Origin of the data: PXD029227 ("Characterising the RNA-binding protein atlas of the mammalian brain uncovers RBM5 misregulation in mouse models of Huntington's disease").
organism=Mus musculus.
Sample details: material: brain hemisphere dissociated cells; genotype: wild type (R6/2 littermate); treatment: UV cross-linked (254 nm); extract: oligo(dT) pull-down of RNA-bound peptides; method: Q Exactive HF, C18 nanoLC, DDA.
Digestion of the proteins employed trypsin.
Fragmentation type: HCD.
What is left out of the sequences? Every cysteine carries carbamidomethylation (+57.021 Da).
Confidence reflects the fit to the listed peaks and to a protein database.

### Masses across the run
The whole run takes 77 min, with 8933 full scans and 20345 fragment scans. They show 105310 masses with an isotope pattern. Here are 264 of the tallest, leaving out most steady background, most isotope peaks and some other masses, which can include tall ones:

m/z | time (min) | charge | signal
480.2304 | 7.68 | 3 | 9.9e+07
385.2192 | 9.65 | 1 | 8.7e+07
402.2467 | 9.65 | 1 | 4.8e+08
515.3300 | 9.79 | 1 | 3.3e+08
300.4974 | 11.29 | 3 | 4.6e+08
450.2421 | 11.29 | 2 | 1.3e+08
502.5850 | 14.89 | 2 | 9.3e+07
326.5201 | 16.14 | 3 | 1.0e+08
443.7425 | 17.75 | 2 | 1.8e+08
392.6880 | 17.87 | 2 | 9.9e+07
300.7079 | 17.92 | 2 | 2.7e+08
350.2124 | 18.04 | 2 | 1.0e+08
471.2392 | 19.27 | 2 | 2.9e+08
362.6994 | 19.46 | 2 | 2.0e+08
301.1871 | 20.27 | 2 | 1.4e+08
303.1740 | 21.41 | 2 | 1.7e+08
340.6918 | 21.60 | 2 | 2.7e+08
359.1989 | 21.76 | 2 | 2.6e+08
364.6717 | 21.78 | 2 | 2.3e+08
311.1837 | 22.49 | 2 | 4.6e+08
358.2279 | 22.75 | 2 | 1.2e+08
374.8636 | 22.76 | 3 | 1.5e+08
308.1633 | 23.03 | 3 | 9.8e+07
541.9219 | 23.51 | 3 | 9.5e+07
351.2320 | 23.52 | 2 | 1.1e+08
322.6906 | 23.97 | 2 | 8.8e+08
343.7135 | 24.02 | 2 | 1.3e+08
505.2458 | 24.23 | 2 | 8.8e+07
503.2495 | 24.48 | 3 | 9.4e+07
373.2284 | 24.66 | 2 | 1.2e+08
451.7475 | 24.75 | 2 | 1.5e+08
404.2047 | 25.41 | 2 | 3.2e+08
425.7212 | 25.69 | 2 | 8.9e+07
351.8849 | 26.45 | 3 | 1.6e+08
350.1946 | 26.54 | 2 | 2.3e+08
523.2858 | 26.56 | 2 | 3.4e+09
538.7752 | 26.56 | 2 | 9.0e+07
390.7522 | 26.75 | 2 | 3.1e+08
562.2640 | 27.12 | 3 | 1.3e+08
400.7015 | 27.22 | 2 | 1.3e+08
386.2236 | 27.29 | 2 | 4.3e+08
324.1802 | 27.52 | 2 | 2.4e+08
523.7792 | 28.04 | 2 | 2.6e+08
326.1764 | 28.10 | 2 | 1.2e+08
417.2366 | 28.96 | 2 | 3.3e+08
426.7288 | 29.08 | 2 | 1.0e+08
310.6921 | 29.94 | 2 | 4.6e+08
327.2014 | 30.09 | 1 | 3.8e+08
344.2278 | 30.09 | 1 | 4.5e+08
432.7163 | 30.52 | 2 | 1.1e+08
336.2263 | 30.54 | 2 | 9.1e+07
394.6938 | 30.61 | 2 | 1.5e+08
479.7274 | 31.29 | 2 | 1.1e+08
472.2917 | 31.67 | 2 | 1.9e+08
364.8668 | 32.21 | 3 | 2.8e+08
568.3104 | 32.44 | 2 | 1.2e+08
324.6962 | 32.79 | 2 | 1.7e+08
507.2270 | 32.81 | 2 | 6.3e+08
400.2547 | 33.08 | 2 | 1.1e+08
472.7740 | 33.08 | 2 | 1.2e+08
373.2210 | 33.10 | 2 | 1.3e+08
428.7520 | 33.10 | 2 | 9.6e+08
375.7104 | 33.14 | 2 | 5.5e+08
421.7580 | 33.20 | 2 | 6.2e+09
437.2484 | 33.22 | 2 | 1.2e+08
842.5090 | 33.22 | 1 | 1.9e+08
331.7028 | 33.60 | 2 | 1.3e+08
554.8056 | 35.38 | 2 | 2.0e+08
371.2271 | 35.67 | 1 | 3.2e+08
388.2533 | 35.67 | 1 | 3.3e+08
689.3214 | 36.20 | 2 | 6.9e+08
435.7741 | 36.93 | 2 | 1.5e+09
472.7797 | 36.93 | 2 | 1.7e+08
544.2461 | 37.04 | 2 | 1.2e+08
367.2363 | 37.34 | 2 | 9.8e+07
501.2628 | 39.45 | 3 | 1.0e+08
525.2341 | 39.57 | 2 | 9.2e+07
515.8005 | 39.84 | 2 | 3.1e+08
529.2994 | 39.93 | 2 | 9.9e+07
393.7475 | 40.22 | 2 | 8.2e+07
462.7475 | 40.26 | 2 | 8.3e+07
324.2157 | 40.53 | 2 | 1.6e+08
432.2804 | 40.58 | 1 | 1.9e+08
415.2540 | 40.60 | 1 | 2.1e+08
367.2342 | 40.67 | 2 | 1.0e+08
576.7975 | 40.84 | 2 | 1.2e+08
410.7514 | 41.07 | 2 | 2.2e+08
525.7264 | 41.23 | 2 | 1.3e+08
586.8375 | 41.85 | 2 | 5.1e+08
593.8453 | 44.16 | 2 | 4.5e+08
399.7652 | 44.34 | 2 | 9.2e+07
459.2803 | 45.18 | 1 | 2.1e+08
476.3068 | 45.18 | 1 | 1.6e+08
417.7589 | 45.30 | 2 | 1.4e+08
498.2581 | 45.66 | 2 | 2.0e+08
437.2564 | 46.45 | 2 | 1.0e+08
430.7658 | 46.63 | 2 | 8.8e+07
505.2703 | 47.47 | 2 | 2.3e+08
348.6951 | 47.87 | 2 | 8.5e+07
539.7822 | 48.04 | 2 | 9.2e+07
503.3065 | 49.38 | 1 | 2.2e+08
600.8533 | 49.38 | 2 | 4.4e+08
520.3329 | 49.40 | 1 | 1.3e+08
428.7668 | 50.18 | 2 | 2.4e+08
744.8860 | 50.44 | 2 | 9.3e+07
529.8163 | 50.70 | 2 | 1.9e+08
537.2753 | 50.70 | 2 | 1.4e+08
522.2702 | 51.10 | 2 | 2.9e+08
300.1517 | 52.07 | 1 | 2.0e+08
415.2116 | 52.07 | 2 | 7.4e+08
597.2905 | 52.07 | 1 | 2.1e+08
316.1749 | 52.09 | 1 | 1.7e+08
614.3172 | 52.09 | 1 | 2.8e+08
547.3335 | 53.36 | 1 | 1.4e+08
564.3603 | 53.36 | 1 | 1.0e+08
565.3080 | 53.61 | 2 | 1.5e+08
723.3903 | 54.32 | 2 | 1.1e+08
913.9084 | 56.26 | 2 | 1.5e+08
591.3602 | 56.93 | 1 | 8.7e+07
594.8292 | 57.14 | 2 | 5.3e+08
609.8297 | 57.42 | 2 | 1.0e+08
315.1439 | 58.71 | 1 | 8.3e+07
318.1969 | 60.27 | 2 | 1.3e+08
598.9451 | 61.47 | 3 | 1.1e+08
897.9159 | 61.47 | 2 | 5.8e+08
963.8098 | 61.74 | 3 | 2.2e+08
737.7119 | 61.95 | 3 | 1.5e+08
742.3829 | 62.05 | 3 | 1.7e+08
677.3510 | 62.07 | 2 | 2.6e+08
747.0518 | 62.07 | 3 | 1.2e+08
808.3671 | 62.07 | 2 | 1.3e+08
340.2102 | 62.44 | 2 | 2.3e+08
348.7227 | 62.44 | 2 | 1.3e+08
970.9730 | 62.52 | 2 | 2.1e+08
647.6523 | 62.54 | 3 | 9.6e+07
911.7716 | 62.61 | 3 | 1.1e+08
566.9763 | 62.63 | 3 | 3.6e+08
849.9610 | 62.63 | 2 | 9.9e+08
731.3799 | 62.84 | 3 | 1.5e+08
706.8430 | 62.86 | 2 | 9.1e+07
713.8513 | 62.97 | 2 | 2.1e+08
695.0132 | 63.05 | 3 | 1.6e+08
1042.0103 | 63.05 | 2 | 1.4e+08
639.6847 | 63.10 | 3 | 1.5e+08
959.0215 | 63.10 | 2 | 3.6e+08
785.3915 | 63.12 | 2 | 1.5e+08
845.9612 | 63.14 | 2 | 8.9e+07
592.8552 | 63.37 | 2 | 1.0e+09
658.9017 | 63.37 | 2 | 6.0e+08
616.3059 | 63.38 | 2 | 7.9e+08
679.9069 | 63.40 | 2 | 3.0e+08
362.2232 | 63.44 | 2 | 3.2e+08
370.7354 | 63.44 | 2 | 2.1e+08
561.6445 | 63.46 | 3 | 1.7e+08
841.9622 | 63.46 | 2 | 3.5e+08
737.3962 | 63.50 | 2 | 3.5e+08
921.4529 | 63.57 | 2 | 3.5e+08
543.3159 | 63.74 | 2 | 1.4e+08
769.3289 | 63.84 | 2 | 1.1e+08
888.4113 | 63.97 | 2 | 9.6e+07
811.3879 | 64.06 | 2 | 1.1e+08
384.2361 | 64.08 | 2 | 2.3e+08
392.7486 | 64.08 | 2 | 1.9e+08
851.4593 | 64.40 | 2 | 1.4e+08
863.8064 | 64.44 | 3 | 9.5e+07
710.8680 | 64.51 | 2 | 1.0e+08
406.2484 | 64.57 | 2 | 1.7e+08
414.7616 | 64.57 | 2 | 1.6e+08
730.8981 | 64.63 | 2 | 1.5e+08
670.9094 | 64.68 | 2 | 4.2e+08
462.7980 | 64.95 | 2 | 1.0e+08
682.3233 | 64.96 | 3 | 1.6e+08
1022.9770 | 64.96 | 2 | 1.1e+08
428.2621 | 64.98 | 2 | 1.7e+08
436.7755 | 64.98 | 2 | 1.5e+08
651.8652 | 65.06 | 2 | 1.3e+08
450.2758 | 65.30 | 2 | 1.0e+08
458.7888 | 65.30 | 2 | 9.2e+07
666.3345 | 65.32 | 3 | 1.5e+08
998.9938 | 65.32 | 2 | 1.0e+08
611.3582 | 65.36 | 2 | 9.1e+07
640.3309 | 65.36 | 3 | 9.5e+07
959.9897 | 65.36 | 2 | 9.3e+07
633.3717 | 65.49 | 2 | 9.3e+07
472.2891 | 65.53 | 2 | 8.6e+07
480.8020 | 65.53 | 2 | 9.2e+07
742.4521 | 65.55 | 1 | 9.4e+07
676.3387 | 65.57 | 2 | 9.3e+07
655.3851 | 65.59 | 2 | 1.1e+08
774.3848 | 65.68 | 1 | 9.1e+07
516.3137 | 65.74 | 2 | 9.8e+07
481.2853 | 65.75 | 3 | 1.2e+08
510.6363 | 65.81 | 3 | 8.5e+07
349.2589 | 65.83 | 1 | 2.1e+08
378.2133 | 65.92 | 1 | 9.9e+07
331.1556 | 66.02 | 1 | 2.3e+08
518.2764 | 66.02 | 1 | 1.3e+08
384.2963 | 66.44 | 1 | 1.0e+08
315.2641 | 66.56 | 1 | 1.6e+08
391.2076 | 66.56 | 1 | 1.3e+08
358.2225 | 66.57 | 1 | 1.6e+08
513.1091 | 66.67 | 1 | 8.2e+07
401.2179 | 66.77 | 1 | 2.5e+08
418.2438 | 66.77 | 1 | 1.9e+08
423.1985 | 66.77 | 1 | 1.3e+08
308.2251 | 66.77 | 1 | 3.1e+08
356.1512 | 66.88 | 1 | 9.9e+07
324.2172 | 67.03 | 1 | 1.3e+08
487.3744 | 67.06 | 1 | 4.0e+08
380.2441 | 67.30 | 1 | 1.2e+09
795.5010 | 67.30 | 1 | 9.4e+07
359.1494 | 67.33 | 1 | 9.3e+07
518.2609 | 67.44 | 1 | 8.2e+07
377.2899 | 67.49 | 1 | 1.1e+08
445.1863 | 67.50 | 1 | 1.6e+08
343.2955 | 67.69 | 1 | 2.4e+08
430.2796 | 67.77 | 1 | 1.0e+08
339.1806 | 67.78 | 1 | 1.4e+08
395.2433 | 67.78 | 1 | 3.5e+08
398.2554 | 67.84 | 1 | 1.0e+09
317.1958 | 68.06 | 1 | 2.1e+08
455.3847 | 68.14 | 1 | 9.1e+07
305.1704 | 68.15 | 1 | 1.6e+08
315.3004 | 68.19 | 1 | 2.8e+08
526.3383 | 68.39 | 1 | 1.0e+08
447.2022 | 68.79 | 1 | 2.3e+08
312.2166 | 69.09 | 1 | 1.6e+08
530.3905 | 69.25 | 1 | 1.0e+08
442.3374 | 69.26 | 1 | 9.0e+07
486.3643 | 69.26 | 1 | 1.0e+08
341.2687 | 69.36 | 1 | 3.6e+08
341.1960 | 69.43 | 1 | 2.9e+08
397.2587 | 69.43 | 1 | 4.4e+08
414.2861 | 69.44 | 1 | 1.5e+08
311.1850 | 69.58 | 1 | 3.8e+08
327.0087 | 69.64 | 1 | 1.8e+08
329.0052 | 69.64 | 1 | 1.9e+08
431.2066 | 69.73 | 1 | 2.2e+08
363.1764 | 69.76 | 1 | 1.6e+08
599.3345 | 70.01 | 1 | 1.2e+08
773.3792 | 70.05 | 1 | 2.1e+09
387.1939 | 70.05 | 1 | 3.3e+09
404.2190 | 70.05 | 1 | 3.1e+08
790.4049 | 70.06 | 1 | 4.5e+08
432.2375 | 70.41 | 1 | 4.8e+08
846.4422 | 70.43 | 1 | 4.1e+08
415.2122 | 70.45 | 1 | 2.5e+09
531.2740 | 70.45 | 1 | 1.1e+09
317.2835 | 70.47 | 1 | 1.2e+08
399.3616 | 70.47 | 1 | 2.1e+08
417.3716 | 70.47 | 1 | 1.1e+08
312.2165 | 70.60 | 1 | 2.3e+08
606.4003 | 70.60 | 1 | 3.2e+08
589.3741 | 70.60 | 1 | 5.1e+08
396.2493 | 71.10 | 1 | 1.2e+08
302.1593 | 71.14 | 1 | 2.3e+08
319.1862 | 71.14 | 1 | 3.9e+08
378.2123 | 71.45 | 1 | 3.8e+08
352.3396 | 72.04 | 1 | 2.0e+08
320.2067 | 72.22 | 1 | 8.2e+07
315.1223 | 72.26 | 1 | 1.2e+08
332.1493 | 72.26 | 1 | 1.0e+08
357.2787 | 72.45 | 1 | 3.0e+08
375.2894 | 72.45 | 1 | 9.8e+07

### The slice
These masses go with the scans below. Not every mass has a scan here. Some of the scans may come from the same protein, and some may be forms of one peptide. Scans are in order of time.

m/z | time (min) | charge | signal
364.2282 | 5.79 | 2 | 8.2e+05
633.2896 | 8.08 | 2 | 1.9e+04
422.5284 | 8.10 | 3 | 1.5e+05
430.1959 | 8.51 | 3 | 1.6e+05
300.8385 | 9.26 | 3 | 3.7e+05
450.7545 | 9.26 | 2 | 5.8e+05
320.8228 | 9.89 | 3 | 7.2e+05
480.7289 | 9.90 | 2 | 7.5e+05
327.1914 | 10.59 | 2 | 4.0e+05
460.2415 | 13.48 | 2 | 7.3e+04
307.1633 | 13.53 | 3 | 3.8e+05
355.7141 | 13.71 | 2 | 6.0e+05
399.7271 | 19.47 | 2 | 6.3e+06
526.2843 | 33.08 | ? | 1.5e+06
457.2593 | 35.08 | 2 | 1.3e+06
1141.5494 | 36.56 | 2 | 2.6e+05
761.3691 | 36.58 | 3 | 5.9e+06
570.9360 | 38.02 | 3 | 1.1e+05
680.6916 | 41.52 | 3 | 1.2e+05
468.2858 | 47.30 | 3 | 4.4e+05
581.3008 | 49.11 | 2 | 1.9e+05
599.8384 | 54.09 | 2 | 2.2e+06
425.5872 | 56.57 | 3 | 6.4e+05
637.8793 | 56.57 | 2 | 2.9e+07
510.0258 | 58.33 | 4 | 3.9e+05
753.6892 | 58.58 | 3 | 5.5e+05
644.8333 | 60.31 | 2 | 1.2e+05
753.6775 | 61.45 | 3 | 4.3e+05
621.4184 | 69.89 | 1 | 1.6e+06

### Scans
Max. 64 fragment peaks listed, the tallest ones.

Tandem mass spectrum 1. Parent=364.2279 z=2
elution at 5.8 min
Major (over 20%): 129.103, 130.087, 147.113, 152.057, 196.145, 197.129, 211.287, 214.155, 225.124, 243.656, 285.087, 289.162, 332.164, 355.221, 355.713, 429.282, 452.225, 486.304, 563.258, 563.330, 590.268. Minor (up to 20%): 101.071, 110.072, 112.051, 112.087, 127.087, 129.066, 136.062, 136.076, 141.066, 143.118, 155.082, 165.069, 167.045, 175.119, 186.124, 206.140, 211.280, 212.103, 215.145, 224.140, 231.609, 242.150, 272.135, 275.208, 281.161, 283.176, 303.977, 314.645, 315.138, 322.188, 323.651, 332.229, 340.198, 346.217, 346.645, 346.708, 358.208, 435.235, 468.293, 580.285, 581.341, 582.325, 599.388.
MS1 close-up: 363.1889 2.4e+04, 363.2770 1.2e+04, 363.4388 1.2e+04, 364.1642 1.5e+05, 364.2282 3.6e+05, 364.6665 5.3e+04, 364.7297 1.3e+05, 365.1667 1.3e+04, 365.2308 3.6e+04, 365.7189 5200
Ion assignments: y1 (147.113), y2 (275.208), y3 (332.229), y4 (429.282), y4++ (215.145), y5 (486.304), y5++ (243.656), y6 (599.388), b2 (242.150), b6 (581.341), y1-H2O (129.103), y1-NH3 (130.087), b2-H2O (224.140), b2-NH3 (225.124), b3-H2O (281.161), b5-H2O (435.235), b6-H2O (563.330), a1 (101.071), a2 (214.155), p-H2O++ (355.221), p-NH3++ (355.713), int(GP-CO) (127.087), int(GP) (155.082), int(GK) (186.124), int(GPG) (212.103), int(PGK) (283.176), int(GPGK) (340.198)
Interpretation: QLGPGKK, probability 99%

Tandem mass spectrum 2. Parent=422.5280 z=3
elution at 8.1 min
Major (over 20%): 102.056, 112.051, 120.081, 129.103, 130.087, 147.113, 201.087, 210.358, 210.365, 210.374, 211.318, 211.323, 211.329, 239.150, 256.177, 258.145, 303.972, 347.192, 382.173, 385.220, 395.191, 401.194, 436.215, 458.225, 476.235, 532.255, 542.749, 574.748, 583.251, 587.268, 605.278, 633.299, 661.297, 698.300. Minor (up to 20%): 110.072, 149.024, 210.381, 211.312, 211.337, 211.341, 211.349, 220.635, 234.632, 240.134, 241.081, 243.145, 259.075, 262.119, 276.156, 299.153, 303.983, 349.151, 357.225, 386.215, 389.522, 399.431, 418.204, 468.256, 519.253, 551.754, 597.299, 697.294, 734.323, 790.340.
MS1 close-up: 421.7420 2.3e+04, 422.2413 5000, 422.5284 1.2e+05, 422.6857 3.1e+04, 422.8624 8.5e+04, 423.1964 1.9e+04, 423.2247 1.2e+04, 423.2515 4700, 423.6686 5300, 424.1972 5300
Ion assignments: y1 (147.113), y2 (276.156), y3 (347.192), y4 (476.235), y5 (605.278), y6 (734.323), b2 (256.177), b3 (385.220), b4 (532.255), b5 (661.297), b6 (790.340), y1-H2O (129.103), y1-NH3 (130.087), y2-H2O (258.145), y4-H2O (458.225), y5-H2O (587.268), y9-H2O++ (574.748), b2-NH3 (239.150), b4-CH4SO (468.256), b5-CH4SO (597.299), a3 (357.225), a5 (633.299), p-CH4SO+++ (401.194), E immonium (102.056)
Interpretation: VREM[+15.9949]EEEAEK, probability 99%

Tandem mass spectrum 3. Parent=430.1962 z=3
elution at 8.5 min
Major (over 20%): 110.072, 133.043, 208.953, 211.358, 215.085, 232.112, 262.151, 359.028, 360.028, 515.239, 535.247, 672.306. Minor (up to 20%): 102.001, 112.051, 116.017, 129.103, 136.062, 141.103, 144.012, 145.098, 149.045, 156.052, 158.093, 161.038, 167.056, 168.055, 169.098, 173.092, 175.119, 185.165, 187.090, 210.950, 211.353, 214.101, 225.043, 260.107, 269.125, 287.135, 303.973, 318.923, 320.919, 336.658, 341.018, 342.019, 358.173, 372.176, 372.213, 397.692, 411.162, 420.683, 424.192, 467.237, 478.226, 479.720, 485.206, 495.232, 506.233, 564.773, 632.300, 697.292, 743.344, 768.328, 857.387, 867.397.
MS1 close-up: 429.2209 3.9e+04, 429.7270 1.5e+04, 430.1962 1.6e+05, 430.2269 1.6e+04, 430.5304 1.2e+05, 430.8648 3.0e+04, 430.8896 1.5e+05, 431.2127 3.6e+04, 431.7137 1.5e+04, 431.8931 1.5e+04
Ion assignments: y1 (175.119), y2 (262.151), y4 (478.226), y5 (535.247), y6 (672.306), y6++ (336.658), y7 (743.344), y7++ (372.176), y8 (857.387), y9++ (479.720), y10++ (515.239), y11++ (564.773), b2 (260.107), y1-NH3 (158.093), y8-NH3++ (420.683), y10-H2O++ (506.233), a1 (133.043), a2 (232.112), p-H2O+++ (424.192), int(AT-CO) (145.098), int(AT) (173.092), int(ATN-H2O) (269.125), int(ATN) (287.135), int(ATNA) (358.173), int(HGTD) (411.162), H immonium (110.072)
Interpretation: CVATNAHGTDSR, probability 99%

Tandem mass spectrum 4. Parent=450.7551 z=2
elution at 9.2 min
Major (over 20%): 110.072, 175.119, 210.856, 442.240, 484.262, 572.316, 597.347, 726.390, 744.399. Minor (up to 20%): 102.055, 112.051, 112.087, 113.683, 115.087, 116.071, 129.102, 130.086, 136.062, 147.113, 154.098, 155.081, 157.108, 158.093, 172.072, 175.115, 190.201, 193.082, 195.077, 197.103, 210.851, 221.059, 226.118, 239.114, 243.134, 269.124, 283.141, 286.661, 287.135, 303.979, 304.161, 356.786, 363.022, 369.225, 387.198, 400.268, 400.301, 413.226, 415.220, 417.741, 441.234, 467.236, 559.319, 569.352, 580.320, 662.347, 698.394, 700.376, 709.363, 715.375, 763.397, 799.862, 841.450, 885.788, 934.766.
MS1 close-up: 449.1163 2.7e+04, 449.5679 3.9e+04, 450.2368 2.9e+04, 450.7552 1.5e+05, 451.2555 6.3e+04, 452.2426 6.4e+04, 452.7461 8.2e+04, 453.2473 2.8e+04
Ion assignments: y1 (175.119), y2 (304.161), y5 (559.319), y7 (744.399), b4 (413.226), b5 (484.262), b6 (597.347), b7 (726.390), y1-H2O (157.108), y1-NH3 (158.093), y2-NH3 (287.135), b2-NH3 (197.103), b5-NH3 (467.236), b6-NH3 (580.320), b7-NH3 (709.363), a6 (569.352), a7 (698.394), p-NH3++ (442.240), int(LE) (243.134), E immonium (102.055), R-NH3 immonium (112.087)
Interpretation: RGQAALER, probability 99%

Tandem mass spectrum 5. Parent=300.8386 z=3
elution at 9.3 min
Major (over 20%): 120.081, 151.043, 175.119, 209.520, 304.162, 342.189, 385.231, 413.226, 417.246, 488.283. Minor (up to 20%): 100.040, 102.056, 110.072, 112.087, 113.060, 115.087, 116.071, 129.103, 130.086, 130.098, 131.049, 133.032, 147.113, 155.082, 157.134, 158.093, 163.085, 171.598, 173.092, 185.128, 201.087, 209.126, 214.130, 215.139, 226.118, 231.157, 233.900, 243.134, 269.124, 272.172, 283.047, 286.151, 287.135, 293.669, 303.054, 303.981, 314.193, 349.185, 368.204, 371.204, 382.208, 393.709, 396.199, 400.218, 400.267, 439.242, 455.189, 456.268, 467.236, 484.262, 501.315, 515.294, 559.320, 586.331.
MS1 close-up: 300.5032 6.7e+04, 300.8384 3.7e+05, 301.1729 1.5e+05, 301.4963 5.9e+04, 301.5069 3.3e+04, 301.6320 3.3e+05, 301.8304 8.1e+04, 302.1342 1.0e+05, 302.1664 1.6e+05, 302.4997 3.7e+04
The same neutral mass as scan 4, in a different charge state and at about the same time. Shared peaks include that scan's b4, b5, y1, y2 and y5.
Ion assignments: y1 (175.119), y2 (304.162), y3 (417.246), y3++ (209.126), y4 (488.283), y5 (559.320), b2 (214.130), b3 (342.189), b3++ (171.598), b4 (413.226), b5 (484.262), y1-NH3 (158.093), y2-H2O (286.151), y2-NH3 (287.135), y3-NH3 (400.218), b3-NH3++ (163.085), b4-NH3 (396.199), b5-NH3 (467.236), a3 (314.193), a4 (385.231), a5 (456.268), int(AL-CO) (157.134), int(AL) (185.128), int(LE-CO) (215.139), int(LE) (243.134), E immonium (102.056), R-NH3 immonium (112.087)
Interpretation: RGQAALER, probability 99%

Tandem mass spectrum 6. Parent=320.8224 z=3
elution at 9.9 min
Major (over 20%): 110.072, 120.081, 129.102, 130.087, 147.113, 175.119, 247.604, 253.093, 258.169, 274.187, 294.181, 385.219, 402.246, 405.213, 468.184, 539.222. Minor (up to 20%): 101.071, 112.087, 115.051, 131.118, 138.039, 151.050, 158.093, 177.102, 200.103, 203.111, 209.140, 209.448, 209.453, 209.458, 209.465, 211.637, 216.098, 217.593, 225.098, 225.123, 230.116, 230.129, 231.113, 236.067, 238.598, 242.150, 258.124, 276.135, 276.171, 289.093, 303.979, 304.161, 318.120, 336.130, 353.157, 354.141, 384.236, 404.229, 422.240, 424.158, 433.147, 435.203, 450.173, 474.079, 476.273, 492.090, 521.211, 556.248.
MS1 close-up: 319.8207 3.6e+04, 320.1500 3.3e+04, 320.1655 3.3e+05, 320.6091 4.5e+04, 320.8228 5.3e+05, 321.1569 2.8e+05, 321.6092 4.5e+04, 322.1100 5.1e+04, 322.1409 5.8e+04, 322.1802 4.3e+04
Ion assignments: y1 (147.113), y2 (294.181), y3 (422.240), y5++ (304.161), b2 (253.093), b3 (354.141), b4 (468.184), b5 (539.222), y1-H2O (129.102), y1-NH3 (130.087), y2-H2O (276.171), y3-H2O (404.229), y3-NH3 (405.213), y3-NH3++ (203.111), b3-H2O (336.130), b4-H2O (450.173), b5-H2O (521.211), a2 (225.098), int(AQ) (200.103), int(TN) (216.098), int(QF) (276.135), int(HTN) (353.157), Q immonium (101.071), H immonium (110.072), F immonium (120.081)
Interpretation: DHTNAQFK, probability 99%

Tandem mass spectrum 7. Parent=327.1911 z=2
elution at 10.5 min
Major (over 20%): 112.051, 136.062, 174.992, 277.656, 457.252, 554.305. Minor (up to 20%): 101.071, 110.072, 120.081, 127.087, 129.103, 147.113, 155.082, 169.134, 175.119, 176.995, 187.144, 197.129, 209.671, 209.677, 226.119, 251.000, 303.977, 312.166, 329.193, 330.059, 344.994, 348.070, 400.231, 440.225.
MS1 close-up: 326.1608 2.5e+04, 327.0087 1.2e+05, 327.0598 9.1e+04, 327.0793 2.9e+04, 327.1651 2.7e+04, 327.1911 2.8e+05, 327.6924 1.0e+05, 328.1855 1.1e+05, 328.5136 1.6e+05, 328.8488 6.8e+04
Ion assignments: y1 (175.119), y3 (329.193), y4 (400.231), y5 (457.252), y6 (554.305), y6++ (277.656), b2 (197.129), y3-NH3 (312.166), y5-NH3 (440.225), a2 (169.134), int(PG-CO) (127.087), int(PG) (155.082), int(PGA) (226.119)
Interpretation: VPGAGPR, probability 99%

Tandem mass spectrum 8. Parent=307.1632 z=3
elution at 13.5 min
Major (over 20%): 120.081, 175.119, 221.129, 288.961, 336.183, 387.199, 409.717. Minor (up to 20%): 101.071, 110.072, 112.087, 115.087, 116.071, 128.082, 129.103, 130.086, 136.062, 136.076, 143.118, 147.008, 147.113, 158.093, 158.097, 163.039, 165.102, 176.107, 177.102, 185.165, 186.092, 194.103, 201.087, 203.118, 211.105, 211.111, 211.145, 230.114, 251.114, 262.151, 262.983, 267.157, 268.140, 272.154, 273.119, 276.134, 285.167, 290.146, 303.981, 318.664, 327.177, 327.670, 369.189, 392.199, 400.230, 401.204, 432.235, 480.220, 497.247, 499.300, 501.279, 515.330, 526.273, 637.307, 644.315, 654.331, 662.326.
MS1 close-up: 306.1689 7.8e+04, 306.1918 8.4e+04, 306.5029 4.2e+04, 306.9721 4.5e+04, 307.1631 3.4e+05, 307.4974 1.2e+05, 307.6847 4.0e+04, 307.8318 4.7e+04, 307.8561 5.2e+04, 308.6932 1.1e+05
Ion assignments: y1 (175.119), y2 (290.146), y3 (387.199), y3++ (194.103), y4++ (272.154), y5++ (336.183), y6++ (409.717), y1-NH3 (158.093), y2-NH3 (273.119), y3-H2O (369.189), y4-NH3 (526.273), y5-NH3 (654.331), y5-H2O++ (327.177), y5-NH3++ (327.670), y6-NH3++ (401.204), a2 (221.129), int(FQ) (276.134), int(QR) (285.167), int(FQR) (432.235), int(QRPD) (497.247), Q immonium (101.071), R-NH3 immonium (112.087), F immonium (120.081)
Interpretation: TFQRPDR, probability 99%

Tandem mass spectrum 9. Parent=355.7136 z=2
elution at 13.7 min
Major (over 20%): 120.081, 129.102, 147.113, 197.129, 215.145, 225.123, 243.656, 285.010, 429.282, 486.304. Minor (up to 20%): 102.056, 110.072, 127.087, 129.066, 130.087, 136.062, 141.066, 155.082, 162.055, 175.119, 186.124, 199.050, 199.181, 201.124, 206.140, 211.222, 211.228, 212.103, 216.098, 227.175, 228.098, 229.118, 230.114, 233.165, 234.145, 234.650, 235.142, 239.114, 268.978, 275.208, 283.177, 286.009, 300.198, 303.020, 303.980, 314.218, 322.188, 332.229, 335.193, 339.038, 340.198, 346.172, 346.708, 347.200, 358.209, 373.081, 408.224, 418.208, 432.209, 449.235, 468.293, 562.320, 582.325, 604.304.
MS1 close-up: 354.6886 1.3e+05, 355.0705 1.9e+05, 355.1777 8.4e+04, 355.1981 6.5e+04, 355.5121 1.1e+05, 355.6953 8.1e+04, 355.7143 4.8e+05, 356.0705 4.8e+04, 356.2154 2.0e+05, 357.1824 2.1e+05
Against scan 1, this peptide measures about 17.03 Da lighter. The peaks in common include that scan's y1, y2, y3, y4, y4++, y5 and y5++. Shifted by that mass: that scan's b2 to 225.123.
Ion assignments: y1 (147.113), y2 (275.208), y3 (332.229), y4 (429.282), y4++ (215.145), y5 (486.304), y5++ (243.656), y6++ (300.198), b2 (225.123), y1-H2O (129.102), y1-NH3 (130.087), y3-H2O (314.218), y5-NH3++ (235.142), b5-H2O (418.208), a2 (197.129), p-H2O++ (346.708), p-NH3++ (347.200), int(GP-CO) (127.087), int(GP) (155.082), int(GK) (186.124), int(GPG) (212.103), int(PGK) (283.177), int(GPGK) (340.198)
Interpretation: [-17.0265]-QLGPGKK, probability 99%

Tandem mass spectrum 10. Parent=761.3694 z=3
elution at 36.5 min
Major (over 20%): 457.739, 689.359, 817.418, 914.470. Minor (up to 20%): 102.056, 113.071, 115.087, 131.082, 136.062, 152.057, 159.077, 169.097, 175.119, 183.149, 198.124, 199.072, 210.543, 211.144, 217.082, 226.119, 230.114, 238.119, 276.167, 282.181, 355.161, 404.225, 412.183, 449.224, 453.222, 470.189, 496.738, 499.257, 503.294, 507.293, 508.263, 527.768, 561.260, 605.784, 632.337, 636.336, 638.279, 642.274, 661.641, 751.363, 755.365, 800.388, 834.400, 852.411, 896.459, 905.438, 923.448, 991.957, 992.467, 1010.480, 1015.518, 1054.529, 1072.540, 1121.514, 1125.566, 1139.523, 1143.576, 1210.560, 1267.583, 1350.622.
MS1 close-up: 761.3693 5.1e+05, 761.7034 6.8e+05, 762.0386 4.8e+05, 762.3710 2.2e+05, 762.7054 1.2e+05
Ion assignments: y1 (175.119), y2 (276.167), y3 (404.225), y4 (503.294), y5 (632.337), y6 (689.359), y7 (817.418), y8 (914.470), y8++ (457.739), y9 (1015.518), y9++ (508.263), y10 (1072.540), y11 (1143.576), b2 (211.144), b3 (282.181), b5 (507.293), b6 (636.336), b7 (751.363), b8 (852.411), b9 (923.448), b10 (1010.480), b11 (1139.523), b12 (1210.560), b13 (1267.583), y7-NH3 (800.388), y8-H2O (896.459), y8-NH3++ (449.224), y9-H2O++ (499.257), y10-H2O (1054.529), y10-H2O++ (527.768), y11-H2O (1125.566), y19-H2O++ (991.957), b8-H2O (834.400), b9-H2O (905.438), b10-H2O (992.467), b11-H2O (1121.514), b14-H2O (1350.622), a2 (183.149), p-H2O+++ (755.365), int(AS-CO) (131.082), int(AS) (159.077), int(PA) (169.097), int(PQ-CO) (198.124), int(DT-H2O) (199.072), int(DT) (217.082), int(PQ) (226.119), int(QT) (230.114), int(PQE) (355.161), int(PQGE) (412.183), int(PQED) (470.189), int(PAPQED) (638.279), int(PQEDTA) (642.274), E immonium (102.056)
Interpretation: LPAPQEDTASEAGTPQGEVQTR, probability 98%

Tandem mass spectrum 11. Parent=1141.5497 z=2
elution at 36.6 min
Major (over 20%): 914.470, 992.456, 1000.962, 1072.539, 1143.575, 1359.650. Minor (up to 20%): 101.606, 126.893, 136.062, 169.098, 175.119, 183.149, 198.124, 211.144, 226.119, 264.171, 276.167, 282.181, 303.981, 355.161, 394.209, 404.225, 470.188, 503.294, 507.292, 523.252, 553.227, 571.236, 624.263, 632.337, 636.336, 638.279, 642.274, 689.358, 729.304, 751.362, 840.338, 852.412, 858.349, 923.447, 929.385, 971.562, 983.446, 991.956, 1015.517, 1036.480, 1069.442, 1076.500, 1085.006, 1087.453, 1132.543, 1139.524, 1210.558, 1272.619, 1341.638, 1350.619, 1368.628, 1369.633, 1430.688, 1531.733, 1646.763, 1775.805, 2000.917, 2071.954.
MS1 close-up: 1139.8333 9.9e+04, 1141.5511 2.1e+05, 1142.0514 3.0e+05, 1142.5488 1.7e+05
The same neutral mass as scan 10, at another charge and at about the same time. The peaks in common include that scan's y3, y4, y5, y6, y8, y9, y10 and y11.
Ion assignments: y1 (175.119), y2 (276.167), y3 (404.225), y4 (503.294), y5 (632.337), y6 (689.358), y8 (914.470), y9 (1015.517), y10 (1072.539), y11 (1143.575), y12 (1272.619), y13 (1359.650), y14 (1430.688), y15 (1531.733), y16 (1646.763), y17 (1775.805), y19 (2000.917), y19++ (1000.962), y20 (2071.954), y20++ (1036.480), y21++ (1085.006), b2 (211.144), b3 (282.181), b5 (507.292), b6 (636.336), b7 (751.362), b8 (852.412), b9 (923.447), b11 (1139.524), b12 (1210.558), b14 (1368.628), y13-H2O (1341.638), y19-H2O++ (991.956), y21-NH3++ (1076.500), b3-H2O (264.171), b14-H2O (1350.619), a2 (183.149), p-H2O++ (1132.543), int(PA) (169.098), int(PQ-CO) (198.124), int(PQ) (226.119), int(PQE) (355.161), int(PAPQ) (394.209), int(PQED) (470.188), int(PAPQE) (523.252), int(PQEDT) (571.236), int(PAPQED) (638.279), int(PQEDTA) (642.274), y19-H2O++ isotope (992.456), b14 isotope (1369.633)
Interpretation: LPAPQEDTASEAGTPQGEVQTR, probability 99%

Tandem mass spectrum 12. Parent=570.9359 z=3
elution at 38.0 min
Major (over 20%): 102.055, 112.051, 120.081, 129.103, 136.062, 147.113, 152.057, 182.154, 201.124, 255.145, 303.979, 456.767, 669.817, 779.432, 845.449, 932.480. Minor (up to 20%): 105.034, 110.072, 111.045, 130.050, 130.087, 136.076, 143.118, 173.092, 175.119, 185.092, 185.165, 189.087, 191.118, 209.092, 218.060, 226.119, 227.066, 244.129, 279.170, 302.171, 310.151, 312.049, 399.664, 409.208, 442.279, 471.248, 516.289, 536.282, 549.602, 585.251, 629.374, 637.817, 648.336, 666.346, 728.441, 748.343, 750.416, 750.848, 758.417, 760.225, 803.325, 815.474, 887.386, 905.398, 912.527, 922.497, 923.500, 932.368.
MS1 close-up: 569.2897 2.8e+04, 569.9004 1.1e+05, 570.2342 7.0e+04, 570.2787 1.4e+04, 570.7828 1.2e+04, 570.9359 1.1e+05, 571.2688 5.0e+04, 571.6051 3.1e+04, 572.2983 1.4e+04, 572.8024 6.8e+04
Ion assignments: no ion series assigned
Interpretation: no reliable match

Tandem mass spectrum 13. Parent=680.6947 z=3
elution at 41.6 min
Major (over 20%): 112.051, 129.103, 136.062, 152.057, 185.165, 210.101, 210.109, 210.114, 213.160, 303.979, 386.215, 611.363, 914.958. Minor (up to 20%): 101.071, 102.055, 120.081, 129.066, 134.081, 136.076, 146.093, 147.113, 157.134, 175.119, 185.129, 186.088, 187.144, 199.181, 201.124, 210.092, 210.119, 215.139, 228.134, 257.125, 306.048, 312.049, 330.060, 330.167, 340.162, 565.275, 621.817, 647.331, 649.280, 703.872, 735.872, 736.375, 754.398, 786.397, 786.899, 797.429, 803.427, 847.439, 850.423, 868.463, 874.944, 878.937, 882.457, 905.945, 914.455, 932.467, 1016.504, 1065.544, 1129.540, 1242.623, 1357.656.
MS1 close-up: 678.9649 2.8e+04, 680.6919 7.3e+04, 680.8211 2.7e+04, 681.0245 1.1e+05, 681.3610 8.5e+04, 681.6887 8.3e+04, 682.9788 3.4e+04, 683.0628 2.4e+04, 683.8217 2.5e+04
Ion assignments: y1 (175.119), y3 (386.215), y5 (611.363), y7 (797.429), y8 (868.463), y10 (1129.540), y10++ (565.275), y11 (1242.623), y11++ (621.817), y12 (1357.656), y13++ (735.872), y14++ (786.397), y15++ (850.423), y16++ (878.937), y17++ (914.455), b2 (213.160), y10-CH4SO (1065.544), y13-CH4SO++ (703.872), y14-CH4SO++ (754.398), y17-CH4SO++ (882.457), y17-NH3++ (905.945), a2 (185.165), int(AGQ) (257.125), int(TLD) (330.167), Q immonium (101.071), E immonium (102.055), y13++ isotope (736.375), y14++ isotope (786.899), y17++ isotope (914.958)
Interpretation: VLAGQTLDINM[+15.9949]AGEPKPNR, probability 99%

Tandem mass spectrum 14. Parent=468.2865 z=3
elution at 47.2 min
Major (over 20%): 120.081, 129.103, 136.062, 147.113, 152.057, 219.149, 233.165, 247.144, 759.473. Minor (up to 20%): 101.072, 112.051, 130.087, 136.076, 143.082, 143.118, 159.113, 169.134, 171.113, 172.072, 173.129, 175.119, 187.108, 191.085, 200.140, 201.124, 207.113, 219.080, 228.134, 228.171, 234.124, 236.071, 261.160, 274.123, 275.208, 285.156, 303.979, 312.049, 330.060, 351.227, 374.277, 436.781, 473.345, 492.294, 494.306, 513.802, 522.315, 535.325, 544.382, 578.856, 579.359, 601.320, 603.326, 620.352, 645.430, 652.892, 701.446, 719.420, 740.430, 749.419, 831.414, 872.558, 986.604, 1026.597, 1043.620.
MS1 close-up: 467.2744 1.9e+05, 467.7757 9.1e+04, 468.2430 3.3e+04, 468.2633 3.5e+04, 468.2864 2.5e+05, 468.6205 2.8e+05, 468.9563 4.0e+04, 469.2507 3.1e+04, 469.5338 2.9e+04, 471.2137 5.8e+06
Ion assignments: y1 (147.113), y2 (275.208), y3 (374.277), y4 (473.345), y5 (544.382), y6 (645.430), y7 (759.473), y8 (872.558), y8++ (436.781), y9 (986.604), y10 (1043.620), y10++ (522.315), y11++ (578.856), b2 (247.144), y1-H2O (129.103), y1-NH3 (130.087), y10-NH3 (1026.597), y10-NH3++ (513.802), a2 (219.149), int(IG-CO) (143.118), int(IG) (171.113), int(GN) (172.072), int(NL-CO) (200.140), int(NL) (228.134), int(VK) (228.171), int(FI-CO) (233.165), int(FI) (261.160), int(IGN) (285.156), F immonium (120.081)
Interpretation: VFIGNLNTAVVKK, probability 99%

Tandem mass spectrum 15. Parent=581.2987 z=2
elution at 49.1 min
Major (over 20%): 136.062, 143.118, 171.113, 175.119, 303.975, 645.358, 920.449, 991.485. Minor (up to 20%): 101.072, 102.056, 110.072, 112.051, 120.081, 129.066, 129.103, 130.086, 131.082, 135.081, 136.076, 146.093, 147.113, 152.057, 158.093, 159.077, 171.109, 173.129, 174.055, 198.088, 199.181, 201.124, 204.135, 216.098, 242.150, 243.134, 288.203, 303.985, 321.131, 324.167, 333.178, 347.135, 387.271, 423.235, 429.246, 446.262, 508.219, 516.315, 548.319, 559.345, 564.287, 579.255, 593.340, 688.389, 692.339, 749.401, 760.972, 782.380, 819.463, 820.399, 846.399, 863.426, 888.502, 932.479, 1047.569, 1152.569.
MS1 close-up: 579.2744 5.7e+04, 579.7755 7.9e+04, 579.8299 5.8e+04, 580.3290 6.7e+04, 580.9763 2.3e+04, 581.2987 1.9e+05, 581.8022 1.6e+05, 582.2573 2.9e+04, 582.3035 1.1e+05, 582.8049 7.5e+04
Ion assignments: y1 (175.119), y2 (288.203), y3 (387.271), y4 (516.315), y5 (645.358), y6 (863.426), y7 (920.449), y8 (991.485), b2 (171.113), b3 (242.150), y1-NH3 (158.093), y6-NH3 (846.399), a2 (143.118), int(AG-CO) (101.072), int(AG) (129.066), int(AGW[+31.9898]) (347.135), E immonium (102.056)
Interpretation: AVAGW[+31.9898]EEVLR, probability 90%

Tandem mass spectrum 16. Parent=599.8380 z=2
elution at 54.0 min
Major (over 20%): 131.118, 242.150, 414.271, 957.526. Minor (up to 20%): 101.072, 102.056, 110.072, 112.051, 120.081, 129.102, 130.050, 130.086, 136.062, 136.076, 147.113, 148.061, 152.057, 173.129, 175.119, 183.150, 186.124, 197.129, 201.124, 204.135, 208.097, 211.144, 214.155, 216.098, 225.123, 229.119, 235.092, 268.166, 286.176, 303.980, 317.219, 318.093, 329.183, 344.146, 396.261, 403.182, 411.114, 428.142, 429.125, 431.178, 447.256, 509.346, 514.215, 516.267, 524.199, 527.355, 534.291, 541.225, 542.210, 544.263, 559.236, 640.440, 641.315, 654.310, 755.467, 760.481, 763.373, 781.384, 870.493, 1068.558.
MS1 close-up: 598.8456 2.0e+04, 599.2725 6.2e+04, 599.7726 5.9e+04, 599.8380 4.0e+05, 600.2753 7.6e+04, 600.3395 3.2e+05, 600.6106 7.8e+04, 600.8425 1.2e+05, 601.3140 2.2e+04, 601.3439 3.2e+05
Ion assignments: y1 (147.113), y2 (204.135), y3 (317.219), y4 (414.271), y5 (527.355), y6 (640.440), y7 (755.467), y8 (870.493), y9 (957.526), b2 (242.150), b3 (329.183), b5 (559.236), y1-H2O (129.102), y1-NH3 (130.086), y2-H2O (186.124), y4-H2O (396.261), y10-NH3 (1068.558), y10-H2O++ (534.291), b2-NH3 (225.123), b5-H2O (541.225), b5-NH3 (542.210), b6-H2O (654.310), a2 (214.155), int(LP-CO) (183.150), int(DI-CO) (201.124), int(LP) (211.144), int(QS) (216.098), int(DI) (229.119), int(PLG) (268.166), int(SDD) (318.093), int(DDI) (344.146), int(SDDI) (431.178), Q immonium (101.072)
Interpretation: LQSDDILPLGK, probability 99%

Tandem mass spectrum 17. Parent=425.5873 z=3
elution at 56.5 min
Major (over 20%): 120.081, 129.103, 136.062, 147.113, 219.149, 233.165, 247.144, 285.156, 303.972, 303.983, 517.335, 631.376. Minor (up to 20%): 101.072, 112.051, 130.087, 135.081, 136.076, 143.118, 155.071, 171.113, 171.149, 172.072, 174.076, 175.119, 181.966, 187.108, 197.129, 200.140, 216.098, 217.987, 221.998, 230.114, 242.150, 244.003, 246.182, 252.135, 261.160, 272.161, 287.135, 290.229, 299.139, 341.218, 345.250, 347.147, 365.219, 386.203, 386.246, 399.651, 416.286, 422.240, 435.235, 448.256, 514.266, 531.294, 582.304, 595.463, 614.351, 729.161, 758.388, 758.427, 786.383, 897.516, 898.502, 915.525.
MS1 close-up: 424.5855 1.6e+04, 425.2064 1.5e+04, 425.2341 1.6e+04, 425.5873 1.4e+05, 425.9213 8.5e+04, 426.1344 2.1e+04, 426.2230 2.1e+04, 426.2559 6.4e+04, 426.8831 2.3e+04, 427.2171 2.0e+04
Against scan 14, the neutral mass is about 128.10 Da lighter. The peaks in common include scan 14's b2 and y1. Shifted by that mass: scan 14's y3 to 246.182 (y2 here), y4 to 345.250 (y3 here), y5 to 416.286 (y4 here), y6 to 517.335 (y5 here), y7 to 631.376 (y6 here).
Ion assignments: y1 (147.113), y2 (246.182), y3 (345.250), y4 (416.286), y5 (517.335), y6 (631.376), y9 (915.525), b2 (247.144), b5 (531.294), b7 (758.427), y1-H2O (129.103), y1-NH3 (130.087), y6-NH3 (614.351), y9-H2O (897.516), y9-NH3 (898.502), b5-NH3 (514.266), a2 (219.149), int(IG-CO) (143.118), int(IG) (171.113), int(GN) (172.072), int(NT) (216.098), int(FI-CO) (233.165), int(FI) (261.160), int(TAV) (272.161), int(IGN) (285.156), int(NTA) (287.135), int(NTAV) (386.203), F immonium (120.081)
Interpretation: VFIGNLNTAVVK, probability 99%

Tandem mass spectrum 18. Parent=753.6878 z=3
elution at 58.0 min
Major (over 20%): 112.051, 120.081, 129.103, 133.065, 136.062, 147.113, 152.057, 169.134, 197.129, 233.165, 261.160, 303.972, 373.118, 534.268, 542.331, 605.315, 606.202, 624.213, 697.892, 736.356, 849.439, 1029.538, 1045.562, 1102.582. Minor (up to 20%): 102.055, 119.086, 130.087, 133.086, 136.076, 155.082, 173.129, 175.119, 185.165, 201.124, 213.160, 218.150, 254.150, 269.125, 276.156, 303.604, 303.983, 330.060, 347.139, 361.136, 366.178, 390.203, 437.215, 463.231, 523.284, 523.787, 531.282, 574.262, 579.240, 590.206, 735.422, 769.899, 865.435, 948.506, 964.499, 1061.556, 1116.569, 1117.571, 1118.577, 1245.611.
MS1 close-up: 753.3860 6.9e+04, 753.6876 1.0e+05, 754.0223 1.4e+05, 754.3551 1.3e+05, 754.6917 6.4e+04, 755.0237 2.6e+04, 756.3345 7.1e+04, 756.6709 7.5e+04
Ion assignments: y1 (147.113), y2 (276.156), y5 (605.315), y6 (736.356), y7 (849.439), y8 (948.506), y9 (1045.562), y9++ (523.284), y10 (1102.582), y15++ (769.899), b5 (624.213), y1-H2O (129.103), y1-NH3 (130.087), b3-NH3 (373.118), b5-H2O (606.202), int(GPV) (254.150), int(PGN) (269.125), int(PPGN) (366.178), int(PPGNA) (437.215), int(PPPGN) (463.231), int(PPPGNA) (534.268), E immonium (102.055), y9++ isotope (523.787)
Interpretation: QM[+15.9949]NM[+15.9949]SPPPGNAGPVIMSLEEK, probability 99%
Looks chimeric with: FLESPDFQPNIAK [z=2] - y2 (218.150), b2 (261.160), b3 (390.203), y5 (542.331), y9 (1029.538), y10 (1116.569), y11 (1245.611)

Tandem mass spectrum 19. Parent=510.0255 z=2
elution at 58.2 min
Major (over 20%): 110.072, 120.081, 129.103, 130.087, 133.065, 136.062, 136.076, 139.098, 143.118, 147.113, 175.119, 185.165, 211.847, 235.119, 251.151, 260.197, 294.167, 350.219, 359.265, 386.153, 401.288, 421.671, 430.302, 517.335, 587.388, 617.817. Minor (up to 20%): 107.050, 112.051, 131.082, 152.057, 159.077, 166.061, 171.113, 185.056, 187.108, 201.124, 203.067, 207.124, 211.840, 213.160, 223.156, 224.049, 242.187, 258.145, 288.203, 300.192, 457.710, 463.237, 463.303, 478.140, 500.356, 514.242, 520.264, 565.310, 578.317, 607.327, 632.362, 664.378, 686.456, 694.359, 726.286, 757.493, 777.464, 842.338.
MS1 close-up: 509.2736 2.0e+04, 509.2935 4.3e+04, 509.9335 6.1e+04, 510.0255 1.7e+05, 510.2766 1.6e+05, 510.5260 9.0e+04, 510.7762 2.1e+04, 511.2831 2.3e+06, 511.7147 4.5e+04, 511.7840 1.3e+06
Ion assignments: no ion series assigned
Interpretation: no confident match

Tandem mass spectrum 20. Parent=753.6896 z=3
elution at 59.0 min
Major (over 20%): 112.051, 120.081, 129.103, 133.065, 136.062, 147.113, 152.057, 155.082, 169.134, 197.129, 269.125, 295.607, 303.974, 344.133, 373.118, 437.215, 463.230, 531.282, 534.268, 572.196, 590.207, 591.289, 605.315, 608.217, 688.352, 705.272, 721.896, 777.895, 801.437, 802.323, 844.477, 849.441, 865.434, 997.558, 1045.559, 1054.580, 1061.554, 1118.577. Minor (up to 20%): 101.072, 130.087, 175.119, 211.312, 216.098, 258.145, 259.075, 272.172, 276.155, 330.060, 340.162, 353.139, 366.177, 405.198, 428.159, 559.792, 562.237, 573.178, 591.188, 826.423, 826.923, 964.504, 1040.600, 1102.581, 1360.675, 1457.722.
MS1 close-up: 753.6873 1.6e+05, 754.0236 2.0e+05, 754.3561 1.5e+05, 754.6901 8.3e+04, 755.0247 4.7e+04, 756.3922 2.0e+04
The same precursor as scan 18. A modification may sit on another residue here, which would move the fragments between the two sites. The peaks in common include scan 18's y1, y2 and y5.
Ion assignments: y1 (147.113), y2 (276.155), y3 (405.198), y5 (605.315), y7 (865.434), y8 (964.504), y9 (1061.554), y9++ (531.282), y10 (1118.577), y10++ (559.792), y13 (1360.675), y14 (1457.722), y15++ (777.895), y16++ (826.423), b5 (608.217), b6 (705.272), b7 (802.323), y1-H2O (129.103), y1-NH3 (130.087), y2-H2O (258.145), y6-CH4SO (688.352), y7-CH4SO (801.437), y9-CH4SO (997.558), y10-CH4SO (1054.580), b2-NH3 (259.075), b3-NH3 (373.118), b5-H2O (590.207), b5-NH3 (591.188), a1 (101.072), int(PGN) (269.125), int(PGNA) (340.162), int(PPGN) (366.177), int(PPGNA) (437.215), int(PPPGN) (463.230), int(PPPGNA) (534.268), y16++ isotope (826.923)
Interpretation: QM[+15.9949]NMSPPPGNAGPVIM[+15.9949]SLEEK, probability 95%

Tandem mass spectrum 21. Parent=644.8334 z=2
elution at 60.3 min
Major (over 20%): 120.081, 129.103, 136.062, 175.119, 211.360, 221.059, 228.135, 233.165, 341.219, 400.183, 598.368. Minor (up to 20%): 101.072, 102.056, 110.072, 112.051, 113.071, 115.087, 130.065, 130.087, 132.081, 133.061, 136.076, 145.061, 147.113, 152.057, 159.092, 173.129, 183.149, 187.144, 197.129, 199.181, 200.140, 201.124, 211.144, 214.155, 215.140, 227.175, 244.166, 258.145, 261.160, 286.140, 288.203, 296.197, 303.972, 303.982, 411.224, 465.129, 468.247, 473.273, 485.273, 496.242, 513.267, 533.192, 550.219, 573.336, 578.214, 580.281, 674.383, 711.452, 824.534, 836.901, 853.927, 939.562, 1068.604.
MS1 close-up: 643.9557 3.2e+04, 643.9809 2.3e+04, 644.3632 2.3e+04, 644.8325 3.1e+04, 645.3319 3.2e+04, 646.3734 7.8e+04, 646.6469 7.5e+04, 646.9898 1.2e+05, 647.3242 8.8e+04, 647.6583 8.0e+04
Ion assignments: y1 (175.119), y5 (598.368), y6 (711.452), y7 (824.534), y8 (939.562), y9 (1068.604), b2 (221.059), b4 (465.129), b5 (578.214), a5 (550.219), E immonium (102.056)
Interpretation: GM[+31.9898]EDLIPLVNR, probability 85%

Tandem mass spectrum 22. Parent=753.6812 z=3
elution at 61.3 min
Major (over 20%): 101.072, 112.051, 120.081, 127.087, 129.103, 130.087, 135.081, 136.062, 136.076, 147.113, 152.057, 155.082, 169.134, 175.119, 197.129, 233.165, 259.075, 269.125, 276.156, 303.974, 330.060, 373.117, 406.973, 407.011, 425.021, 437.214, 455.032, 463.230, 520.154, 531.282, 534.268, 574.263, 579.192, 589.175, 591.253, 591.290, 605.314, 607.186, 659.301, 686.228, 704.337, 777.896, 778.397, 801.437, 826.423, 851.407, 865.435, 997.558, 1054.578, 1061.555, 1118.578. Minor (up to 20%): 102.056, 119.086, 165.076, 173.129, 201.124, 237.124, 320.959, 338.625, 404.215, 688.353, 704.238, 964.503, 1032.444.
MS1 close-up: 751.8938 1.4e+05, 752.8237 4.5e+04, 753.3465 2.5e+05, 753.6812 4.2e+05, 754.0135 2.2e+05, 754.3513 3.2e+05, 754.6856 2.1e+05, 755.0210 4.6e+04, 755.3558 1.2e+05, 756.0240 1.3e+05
The same precursor as scan 18, but 3 min later. A modification may sit on another residue here, which would move the fragments between the two sites. The peaks in common include that scan's y1, y2 and y5.
Ion assignments: y1 (147.113), y2 (276.156), y5 (605.314), y7 (865.435), y8 (964.503), y9 (1061.555), y9++ (531.282), y10 (1118.578), y15++ (777.896), y16++ (826.423), y1-H2O (129.103), y1-NH3 (130.087), y6-CH4SO (688.353), y7-CH4SO (801.437), y9-CH4SO (997.558), y10-CH4SO (1054.578), b2-NH3 (259.075), b3-NH3 (373.117), a1 (101.072), int(PGN) (269.125), int(PPGNA) (437.214), int(PPPGN) (463.230), int(PPPGNA) (534.268), E immonium (102.056), y15++ isotope (778.397)
Interpretation: QM[+15.9949]NMSPPPGNAGPVIM[+15.9949]SLEEK, probability 85%

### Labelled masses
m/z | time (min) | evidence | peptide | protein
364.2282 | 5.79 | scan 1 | QLGPGKK | Slc1a2
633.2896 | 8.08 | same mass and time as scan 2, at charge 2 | VREM[+15.9949]EEEAEK | Pabpn1
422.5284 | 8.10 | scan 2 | VREM[+15.9949]EEEAEK | Pabpn1
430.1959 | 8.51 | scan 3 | CVATNAHGTDSR | Icam5
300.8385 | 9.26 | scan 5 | RGQAALER | Rpl13a
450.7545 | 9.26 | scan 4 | RGQAALER | Rpl13a
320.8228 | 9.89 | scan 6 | DHTNAQFK | Ndufs3
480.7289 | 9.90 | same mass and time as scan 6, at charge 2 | DHTNAQFK | Ndufs3
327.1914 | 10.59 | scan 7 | VPGAGPR | Icam5
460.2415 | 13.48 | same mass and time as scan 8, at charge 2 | TFQRPDR | Icam5
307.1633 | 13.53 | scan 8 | TFQRPDR | Icam5
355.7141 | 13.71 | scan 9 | [-17.0265]-QLGPGKK | Slc1a2
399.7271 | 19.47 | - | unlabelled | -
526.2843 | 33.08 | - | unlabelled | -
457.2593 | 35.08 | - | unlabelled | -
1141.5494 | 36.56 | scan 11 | LPAPQEDTASEAGTPQGEVQTR | Raly
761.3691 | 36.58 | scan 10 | LPAPQEDTASEAGTPQGEVQTR | Raly
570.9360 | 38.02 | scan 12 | unlabelled | -
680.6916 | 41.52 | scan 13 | VLAGQTLDINM[+15.9949]AGEPKPNR | Raly
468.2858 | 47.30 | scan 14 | VFIGNLNTAVVKK | Raly
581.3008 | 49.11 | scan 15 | AVAGW[+31.9898]EEVLR | Dhx30
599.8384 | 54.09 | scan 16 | LQSDDILPLGK | Dhx30
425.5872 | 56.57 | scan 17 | VFIGNLNTAVVK | Raly
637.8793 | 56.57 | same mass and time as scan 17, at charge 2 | VFIGNLNTAVVK | Raly
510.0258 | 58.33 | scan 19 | unlabelled | -
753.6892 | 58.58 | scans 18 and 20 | QM[+15.9949]NM[+15.9949]SPPPGNAGPVIMSLEEK | Pabpn1
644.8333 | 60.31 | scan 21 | GM[+31.9898]EDLIPLVNR | Dnm1
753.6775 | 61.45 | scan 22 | QM[+15.9949]NMSPPPGNAGPVIM[+15.9949]SLEEK | Pabpn1
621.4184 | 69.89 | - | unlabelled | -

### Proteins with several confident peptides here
- Scans 2, 18, 20 and 22: 2 peptides of Polyadenylate-binding protein 2 (Pabpn1, Q8CCS6). These scans cover residues 122-131 and 142-162 of its 302 residues.
- Scans 3, 7 and 8: 3 peptides of Intercellular adhesion molecule 5 (Icam5, Q60625). These scans cover residues 116-122, 144-150 and 724-735 of its 917 residues.
- Scans 10, 11, 13, 14 and 17: 4 peptides of RNA-binding protein Raly (Raly, Q64012). These scans cover residues 23-35, 79-97 and 261-282 of its 312 residues.
- Scans 15 and 16: 2 peptides of ATP-dependent RNA helicase DHX30 (Dhx30, Q99PU8). These scans cover residues 401-411 and 965-974 of its 1217 residues.